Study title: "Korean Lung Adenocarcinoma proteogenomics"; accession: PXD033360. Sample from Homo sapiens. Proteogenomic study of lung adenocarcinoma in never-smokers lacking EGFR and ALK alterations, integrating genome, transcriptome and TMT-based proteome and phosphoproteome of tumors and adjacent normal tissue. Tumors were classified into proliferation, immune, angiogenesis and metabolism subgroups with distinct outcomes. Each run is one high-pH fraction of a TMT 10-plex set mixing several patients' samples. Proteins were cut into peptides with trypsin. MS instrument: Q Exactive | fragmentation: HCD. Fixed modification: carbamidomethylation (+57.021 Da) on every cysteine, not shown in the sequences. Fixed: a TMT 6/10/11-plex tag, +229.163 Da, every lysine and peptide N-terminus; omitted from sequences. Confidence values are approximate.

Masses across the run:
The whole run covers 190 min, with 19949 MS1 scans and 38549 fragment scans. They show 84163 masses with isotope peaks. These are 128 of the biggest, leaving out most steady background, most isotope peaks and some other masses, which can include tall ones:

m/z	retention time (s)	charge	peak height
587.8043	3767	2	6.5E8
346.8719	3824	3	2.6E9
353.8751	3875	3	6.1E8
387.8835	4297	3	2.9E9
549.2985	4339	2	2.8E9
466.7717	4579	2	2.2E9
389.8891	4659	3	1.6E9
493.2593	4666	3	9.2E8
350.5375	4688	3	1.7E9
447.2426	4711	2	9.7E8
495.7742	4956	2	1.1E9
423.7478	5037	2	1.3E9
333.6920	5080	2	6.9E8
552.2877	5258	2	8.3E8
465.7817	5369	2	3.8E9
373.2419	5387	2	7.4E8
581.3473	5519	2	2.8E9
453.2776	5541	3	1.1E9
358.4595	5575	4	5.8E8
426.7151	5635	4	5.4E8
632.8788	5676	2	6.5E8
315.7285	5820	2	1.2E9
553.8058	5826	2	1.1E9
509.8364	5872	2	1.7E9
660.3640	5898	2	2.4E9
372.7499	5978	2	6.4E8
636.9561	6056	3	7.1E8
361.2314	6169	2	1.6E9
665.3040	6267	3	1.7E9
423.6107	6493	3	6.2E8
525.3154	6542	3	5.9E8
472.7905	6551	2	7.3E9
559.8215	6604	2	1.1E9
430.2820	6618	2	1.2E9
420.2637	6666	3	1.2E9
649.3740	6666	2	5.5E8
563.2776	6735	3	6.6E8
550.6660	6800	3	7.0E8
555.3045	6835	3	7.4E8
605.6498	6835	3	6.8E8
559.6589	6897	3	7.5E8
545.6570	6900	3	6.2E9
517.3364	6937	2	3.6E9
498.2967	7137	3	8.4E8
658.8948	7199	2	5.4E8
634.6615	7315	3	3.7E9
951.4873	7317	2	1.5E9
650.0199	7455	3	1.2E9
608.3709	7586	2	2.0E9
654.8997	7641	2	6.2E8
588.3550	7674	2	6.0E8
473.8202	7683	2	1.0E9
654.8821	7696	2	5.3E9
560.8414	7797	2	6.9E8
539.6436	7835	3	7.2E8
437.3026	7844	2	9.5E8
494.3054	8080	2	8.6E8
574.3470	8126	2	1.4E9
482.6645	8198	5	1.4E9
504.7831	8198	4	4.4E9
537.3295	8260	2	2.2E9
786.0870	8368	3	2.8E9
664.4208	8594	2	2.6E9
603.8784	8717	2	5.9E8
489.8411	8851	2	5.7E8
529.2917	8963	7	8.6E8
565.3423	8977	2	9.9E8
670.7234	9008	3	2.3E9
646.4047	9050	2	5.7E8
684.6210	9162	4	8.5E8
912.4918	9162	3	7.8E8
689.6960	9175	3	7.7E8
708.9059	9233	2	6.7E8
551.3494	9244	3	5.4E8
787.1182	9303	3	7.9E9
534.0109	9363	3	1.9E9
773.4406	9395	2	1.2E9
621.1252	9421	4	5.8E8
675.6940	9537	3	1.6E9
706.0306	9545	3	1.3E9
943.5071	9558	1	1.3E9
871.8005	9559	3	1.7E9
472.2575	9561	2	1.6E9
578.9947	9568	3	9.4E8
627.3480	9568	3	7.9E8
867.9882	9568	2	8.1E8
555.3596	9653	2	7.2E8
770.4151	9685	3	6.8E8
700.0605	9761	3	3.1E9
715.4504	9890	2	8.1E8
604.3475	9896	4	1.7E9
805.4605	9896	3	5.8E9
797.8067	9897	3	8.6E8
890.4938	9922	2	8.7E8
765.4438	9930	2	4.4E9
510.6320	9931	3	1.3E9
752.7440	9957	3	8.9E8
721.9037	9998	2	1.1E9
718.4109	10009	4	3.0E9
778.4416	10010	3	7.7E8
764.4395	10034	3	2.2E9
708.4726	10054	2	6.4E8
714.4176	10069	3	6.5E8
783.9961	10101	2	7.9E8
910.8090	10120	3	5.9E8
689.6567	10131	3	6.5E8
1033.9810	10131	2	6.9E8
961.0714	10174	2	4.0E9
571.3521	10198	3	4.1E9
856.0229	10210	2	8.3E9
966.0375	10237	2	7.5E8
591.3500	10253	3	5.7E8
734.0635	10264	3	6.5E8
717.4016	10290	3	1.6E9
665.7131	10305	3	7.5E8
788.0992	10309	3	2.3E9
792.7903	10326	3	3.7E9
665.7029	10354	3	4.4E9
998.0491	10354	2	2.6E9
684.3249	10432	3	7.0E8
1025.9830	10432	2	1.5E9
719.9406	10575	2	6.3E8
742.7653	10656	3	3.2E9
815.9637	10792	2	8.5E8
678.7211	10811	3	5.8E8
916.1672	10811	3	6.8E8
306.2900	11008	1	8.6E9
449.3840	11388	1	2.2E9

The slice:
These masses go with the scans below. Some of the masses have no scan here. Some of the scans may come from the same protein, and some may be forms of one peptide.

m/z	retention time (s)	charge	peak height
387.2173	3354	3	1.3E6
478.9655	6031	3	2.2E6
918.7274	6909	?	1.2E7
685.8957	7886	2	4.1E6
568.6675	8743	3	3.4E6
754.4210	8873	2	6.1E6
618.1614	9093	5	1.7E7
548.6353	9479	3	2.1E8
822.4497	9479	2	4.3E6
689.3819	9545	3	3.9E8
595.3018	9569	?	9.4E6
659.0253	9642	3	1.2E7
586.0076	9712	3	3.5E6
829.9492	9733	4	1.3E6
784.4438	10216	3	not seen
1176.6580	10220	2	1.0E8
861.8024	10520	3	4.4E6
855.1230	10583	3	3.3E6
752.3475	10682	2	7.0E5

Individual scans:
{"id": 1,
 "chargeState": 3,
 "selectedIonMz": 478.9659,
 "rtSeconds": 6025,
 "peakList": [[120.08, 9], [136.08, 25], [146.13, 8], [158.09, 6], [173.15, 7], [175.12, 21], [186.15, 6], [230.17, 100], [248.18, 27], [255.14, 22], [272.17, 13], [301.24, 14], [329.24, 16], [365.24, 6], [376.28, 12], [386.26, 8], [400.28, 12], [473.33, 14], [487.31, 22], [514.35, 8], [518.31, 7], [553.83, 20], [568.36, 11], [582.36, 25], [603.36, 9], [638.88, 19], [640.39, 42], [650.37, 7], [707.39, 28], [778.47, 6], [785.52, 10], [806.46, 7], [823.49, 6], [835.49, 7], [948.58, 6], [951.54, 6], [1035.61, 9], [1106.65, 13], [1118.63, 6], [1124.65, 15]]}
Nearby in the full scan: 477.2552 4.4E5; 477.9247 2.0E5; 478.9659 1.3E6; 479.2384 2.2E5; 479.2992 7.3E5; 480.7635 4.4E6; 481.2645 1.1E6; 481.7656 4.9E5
What each peak is:
175.12  y1 +R
272.17  y2 +P
785.52  y5 +GVK
948.58  y6 +Y
1035.61  y7 +S
518.31  y7++
1106.65  y8 +A
553.83  y8++
329.24  b1 +V
400.28  b2 +A
487.31  b3 +S
650.37  b4 +Y
707.39  b5 +G
806.46  b6 +V
582.36  b7++ +K
158.09  y1-NH3
255.14  y2-NH3
301.24  a1
778.47  a6
514.35  int(GVK)
136.08  Imm-Y
230.17  intact tag
Likeliest peptide: VASYGVKPR
Match confidence: secure

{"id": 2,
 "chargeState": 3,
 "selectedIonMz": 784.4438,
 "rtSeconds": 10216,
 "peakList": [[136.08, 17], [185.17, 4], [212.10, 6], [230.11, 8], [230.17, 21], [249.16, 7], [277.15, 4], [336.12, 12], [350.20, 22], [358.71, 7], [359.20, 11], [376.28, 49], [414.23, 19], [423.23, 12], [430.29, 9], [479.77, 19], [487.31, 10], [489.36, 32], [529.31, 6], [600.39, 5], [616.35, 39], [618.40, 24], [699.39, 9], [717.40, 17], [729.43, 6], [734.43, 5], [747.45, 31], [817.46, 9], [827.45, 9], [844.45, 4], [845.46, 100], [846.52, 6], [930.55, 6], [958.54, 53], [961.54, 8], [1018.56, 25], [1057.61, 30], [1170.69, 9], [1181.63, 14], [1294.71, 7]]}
What each peak is:
376.28  y1 +K
489.36  y2 +L
618.40  y3 +E
747.45  y4 +E
846.52  y5 +V
961.54  y6 +D
1018.56  y7 +G
1181.63  y8 +Y
1294.71  y9 +L
430.29  b2 +SL
487.31  b3 +G
616.35  b4 +E
717.40  b5 +T
845.46  b6 +Q
958.54  b7 +L
1057.61  b8 +V
1170.69  b9 +L
600.39  y3-H2O
729.43  y4-H2O
699.39  b5-H2O
827.45  b6-H2O
817.46  a6
930.55  a7
212.10  int(TQ-H2O)
230.11  int(TQ)
249.16  int(LY-CO)
277.15  int(LY)
336.12  int(YGD)
136.08  Imm-Y
230.17  intact tag
Likeliest peptide: SLGETQLVLYGDVEELK
Match confidence: secure

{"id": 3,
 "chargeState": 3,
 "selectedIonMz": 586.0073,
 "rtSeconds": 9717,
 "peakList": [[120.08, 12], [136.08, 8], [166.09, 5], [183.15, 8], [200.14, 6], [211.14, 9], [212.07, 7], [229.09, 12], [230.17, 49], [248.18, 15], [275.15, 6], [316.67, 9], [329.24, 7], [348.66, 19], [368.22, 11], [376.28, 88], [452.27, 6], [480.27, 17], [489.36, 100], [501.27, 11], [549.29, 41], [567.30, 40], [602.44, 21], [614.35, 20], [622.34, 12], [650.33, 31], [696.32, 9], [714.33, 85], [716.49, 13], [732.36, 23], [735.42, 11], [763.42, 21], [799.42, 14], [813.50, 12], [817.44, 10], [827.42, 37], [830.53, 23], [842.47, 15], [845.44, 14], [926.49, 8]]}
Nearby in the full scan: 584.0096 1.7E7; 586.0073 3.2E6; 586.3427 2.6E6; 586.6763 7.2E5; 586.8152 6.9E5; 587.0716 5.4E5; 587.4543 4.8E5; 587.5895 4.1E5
What each peak is: no assignments
Likeliest peptide: unidentified

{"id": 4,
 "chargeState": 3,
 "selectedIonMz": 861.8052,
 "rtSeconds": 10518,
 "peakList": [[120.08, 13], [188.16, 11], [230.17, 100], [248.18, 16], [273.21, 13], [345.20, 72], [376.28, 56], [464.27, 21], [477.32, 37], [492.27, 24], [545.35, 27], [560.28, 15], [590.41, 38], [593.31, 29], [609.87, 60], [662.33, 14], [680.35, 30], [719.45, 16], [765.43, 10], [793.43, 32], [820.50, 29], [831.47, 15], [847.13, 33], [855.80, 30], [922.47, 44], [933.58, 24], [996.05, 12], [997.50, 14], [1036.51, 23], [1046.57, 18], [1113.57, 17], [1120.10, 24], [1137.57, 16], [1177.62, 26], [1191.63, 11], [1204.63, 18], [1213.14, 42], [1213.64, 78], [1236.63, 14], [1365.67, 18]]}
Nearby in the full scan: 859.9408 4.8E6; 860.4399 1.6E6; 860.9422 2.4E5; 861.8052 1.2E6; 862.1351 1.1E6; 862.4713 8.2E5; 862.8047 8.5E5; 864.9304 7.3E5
What each peak is:
376.28  y1 +K
477.32  y2 +T
590.41  y3 +L
719.45  y4 +E
820.50  y5 +T
933.58  y6 +L
545.35  y7++ +R
609.87  y8++ +E
831.47  y12++
996.05  y15++ +SLE
1046.57  y16++ +T
1120.10  y17++ +F
345.20  b1 +D
492.27  b2 +F
593.31  b3 +T
680.35  b4 +S
793.43  b5 +L
922.47  b6 +E
1036.51  b7 +N
1137.57  b8 +T
1236.63  b9 +V
1365.67  b10 +E
997.50  b15++
662.33  b4-H2O
464.27  a2
765.43  a5
855.80  prec-H2O+++
120.08  Imm-F
230.17  intact tag
Likeliest peptide: DFTSLENTVEERLTELTK
Match confidence: secure

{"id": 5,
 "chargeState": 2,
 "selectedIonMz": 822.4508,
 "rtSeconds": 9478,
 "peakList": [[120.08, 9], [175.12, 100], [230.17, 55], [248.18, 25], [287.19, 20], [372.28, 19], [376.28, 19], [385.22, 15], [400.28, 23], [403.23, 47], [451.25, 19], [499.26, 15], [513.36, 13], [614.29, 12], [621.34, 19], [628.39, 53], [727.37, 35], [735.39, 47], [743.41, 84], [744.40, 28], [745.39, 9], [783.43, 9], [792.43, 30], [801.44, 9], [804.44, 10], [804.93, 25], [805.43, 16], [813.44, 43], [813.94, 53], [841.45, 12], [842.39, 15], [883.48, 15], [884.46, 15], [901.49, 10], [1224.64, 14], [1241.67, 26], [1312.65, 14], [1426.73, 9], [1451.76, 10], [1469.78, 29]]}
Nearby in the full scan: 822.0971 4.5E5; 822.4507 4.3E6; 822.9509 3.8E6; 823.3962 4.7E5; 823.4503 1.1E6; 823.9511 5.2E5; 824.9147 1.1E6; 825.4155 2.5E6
What each peak is:
175.12  y1 +R
403.23  y3 +LD
901.49  y7
451.25  y7++
287.19  b1 +G
400.28  b2 +L
513.36  b3 +L
628.39  b4 +D
743.41  b5 +D
1241.67  b9
621.34  b9++
1469.78  b11 +LD
735.39  b11++
385.22  y3-H2O
614.29  y5-H2O
883.48  y7-H2O
884.46  y7-NH3
1224.64  b9-NH3
372.28  a2
813.44  prec-H2O++
813.94  prec-NH3++
499.26  int(DLRN)
230.17  intact tag
Likeliest peptide: GLLDDLRNDLDR
Match confidence: secure

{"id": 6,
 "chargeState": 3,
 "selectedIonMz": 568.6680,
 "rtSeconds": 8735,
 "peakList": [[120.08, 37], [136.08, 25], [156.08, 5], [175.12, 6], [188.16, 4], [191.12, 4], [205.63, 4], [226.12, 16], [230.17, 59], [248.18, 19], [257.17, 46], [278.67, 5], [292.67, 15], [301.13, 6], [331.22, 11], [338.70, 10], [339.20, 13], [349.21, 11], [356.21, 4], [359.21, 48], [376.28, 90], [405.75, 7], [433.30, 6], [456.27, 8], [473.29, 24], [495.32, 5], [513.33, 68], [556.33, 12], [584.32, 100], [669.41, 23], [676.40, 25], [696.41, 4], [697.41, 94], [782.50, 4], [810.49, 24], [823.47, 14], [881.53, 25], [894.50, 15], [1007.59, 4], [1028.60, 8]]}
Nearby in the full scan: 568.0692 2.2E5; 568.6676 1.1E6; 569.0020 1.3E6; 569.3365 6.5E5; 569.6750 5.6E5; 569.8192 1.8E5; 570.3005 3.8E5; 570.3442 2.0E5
What each peak is:
376.28  y1 +K
513.33  y2 +H
257.17  y2++
676.40  y3 +Y
338.70  y3++
823.47  y4 +F
894.50  y5 +A
1007.59  y6 +I
359.21  b1 +E
456.27  b2 +P
584.32  b3 +Q
697.41  b4 +L
810.49  b5 +I
881.53  b6 +A
1028.60  b7 +F
495.32  y2-H2O
331.22  a1
556.33  a3
669.41  a4
782.50  a5
226.12  int(PQ)
301.13  int(YH)
339.20  int(PQL)
120.08  Imm-F
136.08  Imm-Y
230.17  intact tag
Likeliest peptide: EPQLIAFYHK
Match confidence: secure

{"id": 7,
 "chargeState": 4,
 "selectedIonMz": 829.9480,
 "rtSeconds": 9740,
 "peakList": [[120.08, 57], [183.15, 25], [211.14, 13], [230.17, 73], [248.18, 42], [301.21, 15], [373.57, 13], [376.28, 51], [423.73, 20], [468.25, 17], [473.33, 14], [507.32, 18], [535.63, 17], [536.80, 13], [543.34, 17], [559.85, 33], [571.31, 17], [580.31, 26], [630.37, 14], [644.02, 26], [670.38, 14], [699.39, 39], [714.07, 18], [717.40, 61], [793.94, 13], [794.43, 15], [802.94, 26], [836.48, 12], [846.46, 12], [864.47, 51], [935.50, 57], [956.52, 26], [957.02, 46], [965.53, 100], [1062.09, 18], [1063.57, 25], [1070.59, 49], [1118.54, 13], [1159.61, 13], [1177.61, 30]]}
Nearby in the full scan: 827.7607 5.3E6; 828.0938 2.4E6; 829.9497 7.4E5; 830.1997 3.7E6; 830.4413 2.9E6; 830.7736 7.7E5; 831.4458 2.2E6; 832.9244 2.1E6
What each peak is:
376.28  y1 +K
559.85  y7++
373.57  y7+++
802.94  y11++
535.63  y11+++
965.53  y14++ +PLD
644.02  y14+++
1070.59  y16++ +PL
714.07  y16+++
301.21  b1 +A
543.34  b3 +LE
630.37  b4 +S
717.40  b5 +S
864.47  b6 +F
935.50  b7 +A
1063.57  b8 +Q
1177.61  b9 +N
793.94  y11-H2O++
794.43  y11-NH3++
956.52  y14-H2O++
957.02  y14-NH3++
1062.09  y16-NH3++
699.39  b5-H2O
846.46  b6-H2O
836.48  a6
183.15  int(PL-CO)
211.14  int(PL)
120.08  Imm-F
230.17  intact tag
Likeliest peptide: ALESSFAQNPLPLDEELDRLRSETK
Match confidence: secure

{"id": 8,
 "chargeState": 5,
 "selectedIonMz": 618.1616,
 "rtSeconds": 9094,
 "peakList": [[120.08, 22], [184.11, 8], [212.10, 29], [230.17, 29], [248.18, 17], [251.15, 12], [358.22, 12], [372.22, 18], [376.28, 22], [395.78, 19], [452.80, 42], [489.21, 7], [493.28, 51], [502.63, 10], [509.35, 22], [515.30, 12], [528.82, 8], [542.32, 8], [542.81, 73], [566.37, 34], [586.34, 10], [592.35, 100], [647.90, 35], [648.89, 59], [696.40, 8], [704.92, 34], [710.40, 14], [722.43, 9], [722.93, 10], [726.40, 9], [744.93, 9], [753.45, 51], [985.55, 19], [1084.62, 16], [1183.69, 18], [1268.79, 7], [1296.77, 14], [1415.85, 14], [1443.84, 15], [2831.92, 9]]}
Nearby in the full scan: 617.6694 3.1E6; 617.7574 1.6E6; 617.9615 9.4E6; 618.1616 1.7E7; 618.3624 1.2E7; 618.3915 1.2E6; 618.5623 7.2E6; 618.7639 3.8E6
What each peak is:
376.28  y1 +K
395.78  y3++ +GK
452.80  y4++ +N
509.35  y5++ +I
566.37  y6++ +N
647.90  y7++ +Y
704.92  y8++ +N
753.45  y9++ +P
502.63  y9+++
251.15  b2++ +RD
372.22  b4++ +LE
985.55  b6 +IE
493.28  b6++
1084.62  b7 +V
542.81  b7++
1183.69  b8 +V
592.35  b8++
1296.77  b9 +L
648.89  b9++
1443.84  b10 +F
722.43  b10++
696.40  y8-NH3++
744.93  y9-NH3++
726.40  b4-NH3
1415.85  a10
184.11  int(PN-CO)
212.10  int(PN)
489.21  int(PNYN)
120.08  Imm-F
230.17  intact tag
722.93  b10++ M+1
Likeliest peptide: RDLEIEVVLFHPNYNINGKK with an M+1 precursor
Match confidence: secure

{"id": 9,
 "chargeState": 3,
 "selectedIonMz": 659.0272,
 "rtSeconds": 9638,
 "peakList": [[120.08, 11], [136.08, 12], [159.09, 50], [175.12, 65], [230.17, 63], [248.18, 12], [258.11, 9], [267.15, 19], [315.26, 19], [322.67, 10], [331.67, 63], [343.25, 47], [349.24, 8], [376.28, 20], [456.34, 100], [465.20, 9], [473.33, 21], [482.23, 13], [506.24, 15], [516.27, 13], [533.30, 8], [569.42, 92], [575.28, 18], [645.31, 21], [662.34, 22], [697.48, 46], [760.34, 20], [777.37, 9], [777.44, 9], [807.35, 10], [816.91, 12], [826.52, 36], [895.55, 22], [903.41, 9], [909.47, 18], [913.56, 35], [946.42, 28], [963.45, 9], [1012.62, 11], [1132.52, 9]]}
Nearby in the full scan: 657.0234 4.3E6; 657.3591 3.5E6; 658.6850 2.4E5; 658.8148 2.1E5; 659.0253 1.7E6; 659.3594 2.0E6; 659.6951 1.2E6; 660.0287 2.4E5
What each peak is:
175.12  y1 +R
533.30  y4 +AMR
267.15  y4++
662.34  y5 +E
331.67  y5++
777.37  y6 +D
963.45  y7 +W
482.23  y7++
575.28  y9++ +SV
816.91  y13++
343.25  b1 +L
456.34  b2 +L
569.42  b3 +I
697.48  b4 +Q
826.52  b5 +E
913.56  b6 +S
1012.62  b7 +V
516.27  y4-NH3
645.31  y5-NH3
322.67  y5-H2O++
760.34  y6-NH3
946.42  y7-NH3
1132.52  y9-NH3
895.55  b6-H2O
315.26  a1
258.11  int(QE)
159.09  Imm-W
230.17  intact tag
Likeliest peptide: LLIQESVWDEAMRR
Match confidence: secure

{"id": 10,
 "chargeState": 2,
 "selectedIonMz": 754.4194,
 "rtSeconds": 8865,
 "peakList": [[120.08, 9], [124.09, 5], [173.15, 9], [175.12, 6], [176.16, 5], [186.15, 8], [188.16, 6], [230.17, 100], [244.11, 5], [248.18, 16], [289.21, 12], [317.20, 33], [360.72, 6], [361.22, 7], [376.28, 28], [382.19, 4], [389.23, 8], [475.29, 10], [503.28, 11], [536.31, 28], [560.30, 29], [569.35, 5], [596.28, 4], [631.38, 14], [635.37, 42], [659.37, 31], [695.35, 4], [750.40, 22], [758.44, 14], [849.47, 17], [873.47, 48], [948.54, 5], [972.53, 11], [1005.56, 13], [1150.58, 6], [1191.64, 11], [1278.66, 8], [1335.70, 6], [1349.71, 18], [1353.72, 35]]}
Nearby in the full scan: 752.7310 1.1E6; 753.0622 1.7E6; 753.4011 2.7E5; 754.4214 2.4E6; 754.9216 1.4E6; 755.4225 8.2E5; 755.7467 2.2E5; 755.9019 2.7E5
What each peak is:
376.28  y1 +K
536.31  y2 +C
635.37  y3 +V
750.40  y4 +D
849.47  y5 +V
948.54  y6 +V
1005.56  y7 +G
1191.64  y8 +W
317.20  b1 +S
503.28  b2 +W
560.30  b3 +G
659.37  b4 +V
758.44  b5 +V
873.47  b6 +D
972.53  b7 +V
289.21  a1
475.29  a2
631.38  a4
244.11  int(WG)
230.17  intact tag
Likeliest peptide: SWGVVDVCK
Match confidence: secure

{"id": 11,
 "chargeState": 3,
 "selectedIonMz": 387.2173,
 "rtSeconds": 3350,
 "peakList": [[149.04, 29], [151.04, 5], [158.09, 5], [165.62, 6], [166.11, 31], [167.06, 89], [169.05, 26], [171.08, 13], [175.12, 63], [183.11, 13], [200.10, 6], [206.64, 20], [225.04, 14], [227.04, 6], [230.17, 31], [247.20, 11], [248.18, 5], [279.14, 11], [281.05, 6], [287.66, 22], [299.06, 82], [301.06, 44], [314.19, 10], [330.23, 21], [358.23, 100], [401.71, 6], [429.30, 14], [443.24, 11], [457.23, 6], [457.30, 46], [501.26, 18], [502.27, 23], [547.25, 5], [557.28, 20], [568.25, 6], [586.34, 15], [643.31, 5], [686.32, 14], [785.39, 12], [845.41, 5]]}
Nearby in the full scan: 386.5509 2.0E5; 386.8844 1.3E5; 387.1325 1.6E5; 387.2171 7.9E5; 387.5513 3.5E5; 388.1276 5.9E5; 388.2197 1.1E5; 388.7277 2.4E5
What each peak is:
175.12  y1 +R
166.11  y2++ +R
287.66  y4++ +NE
401.71  y6++ +VE
358.23  b1 +Q
457.30  b2 +V
586.34  b3 +E
158.09  y1-NH3
314.19  y2-NH3
443.24  y3-NH3
557.28  y4-NH3
279.14  y4-NH3++
686.32  y5-NH3
785.39  y6-NH3
330.23  a1
429.30  a2
230.17  intact tag
Likeliest peptide: QVENERR
Match confidence: secure

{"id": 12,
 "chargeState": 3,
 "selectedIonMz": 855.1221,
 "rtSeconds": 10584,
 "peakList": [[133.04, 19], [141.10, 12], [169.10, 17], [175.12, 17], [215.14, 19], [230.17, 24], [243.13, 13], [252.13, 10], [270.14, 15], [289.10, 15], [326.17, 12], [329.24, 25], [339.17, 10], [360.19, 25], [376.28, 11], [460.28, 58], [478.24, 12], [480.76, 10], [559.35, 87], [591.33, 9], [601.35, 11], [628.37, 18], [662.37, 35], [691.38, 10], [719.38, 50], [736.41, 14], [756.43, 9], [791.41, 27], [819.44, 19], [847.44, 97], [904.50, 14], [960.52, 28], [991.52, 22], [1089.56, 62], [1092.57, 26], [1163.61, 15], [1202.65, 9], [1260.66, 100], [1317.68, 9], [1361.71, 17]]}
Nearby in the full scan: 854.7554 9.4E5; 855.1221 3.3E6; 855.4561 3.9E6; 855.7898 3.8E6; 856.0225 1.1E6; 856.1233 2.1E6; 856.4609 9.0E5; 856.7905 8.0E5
What each peak is:
175.12  y1 +R
478.24  y4 +TMA
591.33  y5 +L
662.37  y6 +A
791.41  y7 +E
904.50  y8 +L
991.52  y9 +S
1092.57  y10 +T
1163.61  y11 +A
1260.66  y12 +P
1361.71  y13 +T
329.24  b1 +V
460.28  b2 +M
559.35  b3 +V
719.38  b4 +C
847.44  b5 +Q
960.52  b6 +L
1089.56  b7 +E
1202.65  b8 +I
691.38  a4
819.44  a5
141.10  int(PA-CO)
169.10  int(PA)
215.14  int(IT)
243.13  int(LE)
252.13  int(TPA-H2O)
270.14  int(TPA)
289.10  int(CQ)
133.04  Imm-C(cam)
230.17  intact tag
Likeliest peptide: VMVCQLEITPATSLEALTMAR
Match confidence: secure

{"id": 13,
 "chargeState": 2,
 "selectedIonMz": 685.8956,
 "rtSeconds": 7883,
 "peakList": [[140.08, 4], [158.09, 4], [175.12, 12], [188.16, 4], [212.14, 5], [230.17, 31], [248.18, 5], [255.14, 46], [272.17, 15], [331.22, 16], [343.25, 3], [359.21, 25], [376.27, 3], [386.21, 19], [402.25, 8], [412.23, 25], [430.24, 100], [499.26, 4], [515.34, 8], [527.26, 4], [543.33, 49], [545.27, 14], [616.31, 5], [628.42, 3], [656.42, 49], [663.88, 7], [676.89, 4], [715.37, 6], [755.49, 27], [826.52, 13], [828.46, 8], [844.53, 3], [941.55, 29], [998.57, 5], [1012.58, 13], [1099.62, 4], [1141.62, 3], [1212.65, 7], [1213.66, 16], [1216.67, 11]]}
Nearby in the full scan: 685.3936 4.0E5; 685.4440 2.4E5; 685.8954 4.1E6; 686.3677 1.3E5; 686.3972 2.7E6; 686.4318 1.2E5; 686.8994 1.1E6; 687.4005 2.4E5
What each peak is:
175.12  y1 +R
272.17  y2 +P
430.24  y4 +GT
545.27  y5 +N[Deamidated]
616.31  y6 +A
715.37  y7 +V
828.46  y8 +L
1012.58  y10 +AL
359.21  b1 +E
543.33  b3 +AL
656.42  b4 +L
755.49  b5 +V
826.52  b6 +A
941.55  b7 +N[Deamidated]
998.57  b8 +G
1099.62  b9 +T
158.09  y1-NH3
255.14  y2-NH3
412.23  y4-H2O
527.26  y5-H2O
331.22  a1
402.25  a2
515.34  a3
628.42  a4
676.89  prec-H2O++
230.17  intact tag
Likeliest peptide: EALLVAN[Deamidated]GTPR
Match confidence: secure

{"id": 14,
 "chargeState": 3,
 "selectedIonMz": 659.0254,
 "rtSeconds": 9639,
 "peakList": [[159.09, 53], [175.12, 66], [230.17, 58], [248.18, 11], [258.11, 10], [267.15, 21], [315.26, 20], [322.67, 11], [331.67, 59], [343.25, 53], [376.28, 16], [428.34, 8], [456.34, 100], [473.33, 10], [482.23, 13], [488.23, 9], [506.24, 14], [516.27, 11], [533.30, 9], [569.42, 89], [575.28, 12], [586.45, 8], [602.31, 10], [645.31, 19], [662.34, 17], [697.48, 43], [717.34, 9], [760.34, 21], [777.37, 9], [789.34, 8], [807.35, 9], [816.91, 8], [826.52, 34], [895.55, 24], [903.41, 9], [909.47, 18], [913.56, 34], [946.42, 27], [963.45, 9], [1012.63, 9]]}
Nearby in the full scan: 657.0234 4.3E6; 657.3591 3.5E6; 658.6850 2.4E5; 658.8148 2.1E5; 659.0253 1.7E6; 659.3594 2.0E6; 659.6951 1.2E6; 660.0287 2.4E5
The same precursor as scan 9 and at about the same time. The peaks in common include that scan's y4++, y5, y5++, y6, y7, y7++, y9++ and y13++.
What each peak is:
175.12  y1 +R
533.30  y4 +AMR
267.15  y4++
662.34  y5 +E
331.67  y5++
777.37  y6 +D
963.45  y7 +W
482.23  y7++
575.28  y9++ +SV
816.91  y13++
343.25  b1 +L
456.34  b2 +L
569.42  b3 +I
697.48  b4 +Q
826.52  b5 +E
913.56  b6 +S
1012.63  b7 +V
516.27  y4-NH3
645.31  y5-NH3
322.67  y5-H2O++
760.34  y6-NH3
946.42  y7-NH3
895.55  b6-H2O
315.26  a1
428.34  a2
258.11  int(QE)
488.23  int(EAMR)
159.09  Imm-W
230.17  intact tag
Likeliest peptide: LLIQESVWDEAMRR
Match confidence: secure

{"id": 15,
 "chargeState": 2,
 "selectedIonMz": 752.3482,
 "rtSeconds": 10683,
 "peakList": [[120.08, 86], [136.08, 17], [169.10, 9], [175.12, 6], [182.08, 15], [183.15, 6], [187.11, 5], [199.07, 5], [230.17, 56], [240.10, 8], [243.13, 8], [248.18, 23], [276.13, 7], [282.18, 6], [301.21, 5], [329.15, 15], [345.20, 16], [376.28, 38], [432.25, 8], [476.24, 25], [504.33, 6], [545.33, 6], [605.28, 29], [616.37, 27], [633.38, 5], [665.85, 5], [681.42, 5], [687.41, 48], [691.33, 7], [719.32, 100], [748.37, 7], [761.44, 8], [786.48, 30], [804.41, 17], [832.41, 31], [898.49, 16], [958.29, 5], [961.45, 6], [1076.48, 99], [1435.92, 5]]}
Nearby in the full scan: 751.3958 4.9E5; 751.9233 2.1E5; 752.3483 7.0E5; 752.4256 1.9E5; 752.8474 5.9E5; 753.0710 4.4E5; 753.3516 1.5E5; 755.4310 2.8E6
What each peak is:
182.08  y1 +Y
329.15  y2 +F
345.20  b1 +D
476.24  b2 +M
605.28  b3 +E
719.32  b4 +N
832.41  b5 +L
961.45  b6 +E
1076.48  b7 +D
691.33  a4
804.41  a5
243.13  int(LE)
120.08  Imm-F
136.08  Imm-Y
230.17  intact tag
Likeliest peptide: DMENLEDVFY
Match confidence: secure

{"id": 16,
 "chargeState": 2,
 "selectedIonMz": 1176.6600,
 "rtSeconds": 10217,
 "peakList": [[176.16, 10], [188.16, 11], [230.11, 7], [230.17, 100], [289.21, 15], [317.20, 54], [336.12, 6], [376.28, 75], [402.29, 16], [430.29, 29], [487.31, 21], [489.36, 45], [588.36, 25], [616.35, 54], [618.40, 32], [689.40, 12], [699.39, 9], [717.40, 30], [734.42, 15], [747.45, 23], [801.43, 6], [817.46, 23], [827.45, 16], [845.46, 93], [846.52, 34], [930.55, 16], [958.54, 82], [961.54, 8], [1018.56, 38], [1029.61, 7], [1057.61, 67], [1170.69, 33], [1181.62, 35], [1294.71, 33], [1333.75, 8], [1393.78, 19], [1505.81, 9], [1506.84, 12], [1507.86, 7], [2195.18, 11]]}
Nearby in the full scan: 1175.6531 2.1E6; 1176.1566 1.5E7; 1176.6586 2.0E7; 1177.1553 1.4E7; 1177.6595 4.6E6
What each peak is:
376.28  y1 +K
489.36  y2 +L
618.40  y3 +E
747.45  y4 +E
846.52  y5 +V
961.54  y6 +D
1018.56  y7 +G
1181.62  y8 +Y
1294.71  y9 +L
1393.78  y10 +V
317.20  b1 +S
430.29  b2 +L
487.31  b3 +G
616.35  b4 +E
717.40  b5 +T
845.46  b6 +Q
958.54  b7 +L
1057.61  b8 +V
1170.69  b9 +L
1333.75  b10 +Y
1505.81  b12 +GD
699.39  b5-H2O
827.45  b6-H2O
289.21  a1
402.29  a2
588.36  a4
689.40  a5
817.46  a6
930.55  a7
1029.61  a8
230.11  int(TQ)
336.12  int(YGD)
230.17  intact tag
Likeliest peptide: SLGETQLVLYGDVEELK with an M+1 precursor
Match confidence: secure

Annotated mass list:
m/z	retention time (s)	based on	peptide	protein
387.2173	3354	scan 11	QVENERR	PNN
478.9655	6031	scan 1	VASYGVKPR	CFB
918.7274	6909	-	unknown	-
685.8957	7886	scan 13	EALLVAN[Deamidated]GTPR	ALDH16A1
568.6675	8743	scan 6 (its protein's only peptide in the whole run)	EPQLIAFYHK	SLC9A1 (rests on one peptide)
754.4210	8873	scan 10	SWGVVDVCK	CFB
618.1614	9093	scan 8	RDLEIEVVLFHPNYNINGKK with an M+1 precursor	CFB
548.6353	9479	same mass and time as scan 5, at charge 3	GLLDDLRNDLDR	CKAP4
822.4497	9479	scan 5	GLLDDLRNDLDR	CKAP4
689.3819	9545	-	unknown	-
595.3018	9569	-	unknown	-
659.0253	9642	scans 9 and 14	LLIQESVWDEAMRR	ALDH16A1
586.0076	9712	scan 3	unknown	-
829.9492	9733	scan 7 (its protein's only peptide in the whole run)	ALESSFAQNPLPLDEELDRLRSETK	ZHX3 (rests on one peptide)
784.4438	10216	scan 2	SLGETQLVLYGDVEELK	CKAP4
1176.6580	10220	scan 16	SLGETQLVLYGDVEELK with an M+1 precursor	CKAP4
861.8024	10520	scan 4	DFTSLENTVEERLTELTK	CKAP4
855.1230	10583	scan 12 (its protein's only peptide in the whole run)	VMVCQLEITPATSLEALTMAR	RBKS (rests on one peptide)
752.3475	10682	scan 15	DMENLEDVFY	CFB

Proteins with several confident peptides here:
- Scans 1, 8, 10 and 15: 4 peptides of Complement factor B (CFB, P00751). These scans cover residues 300-308, 457-466, 546-565 and 718-726 of its 764 residues.
- Scans 2, 4, 5 and 16: 3 peptides of Cytoskeleton-associated protein 4 (CKAP4, Q07065). These scans cover residues 229-246, 474-490 and 579-590 of its 602 residues.
- Scans 9, 13 and 14: 2 peptides of Aldehyde dehydrogenase family 16 member A1 (ALDH16A1, Q8IZ83). These scans cover residues 309-322 and 414-424 of its 802 residues.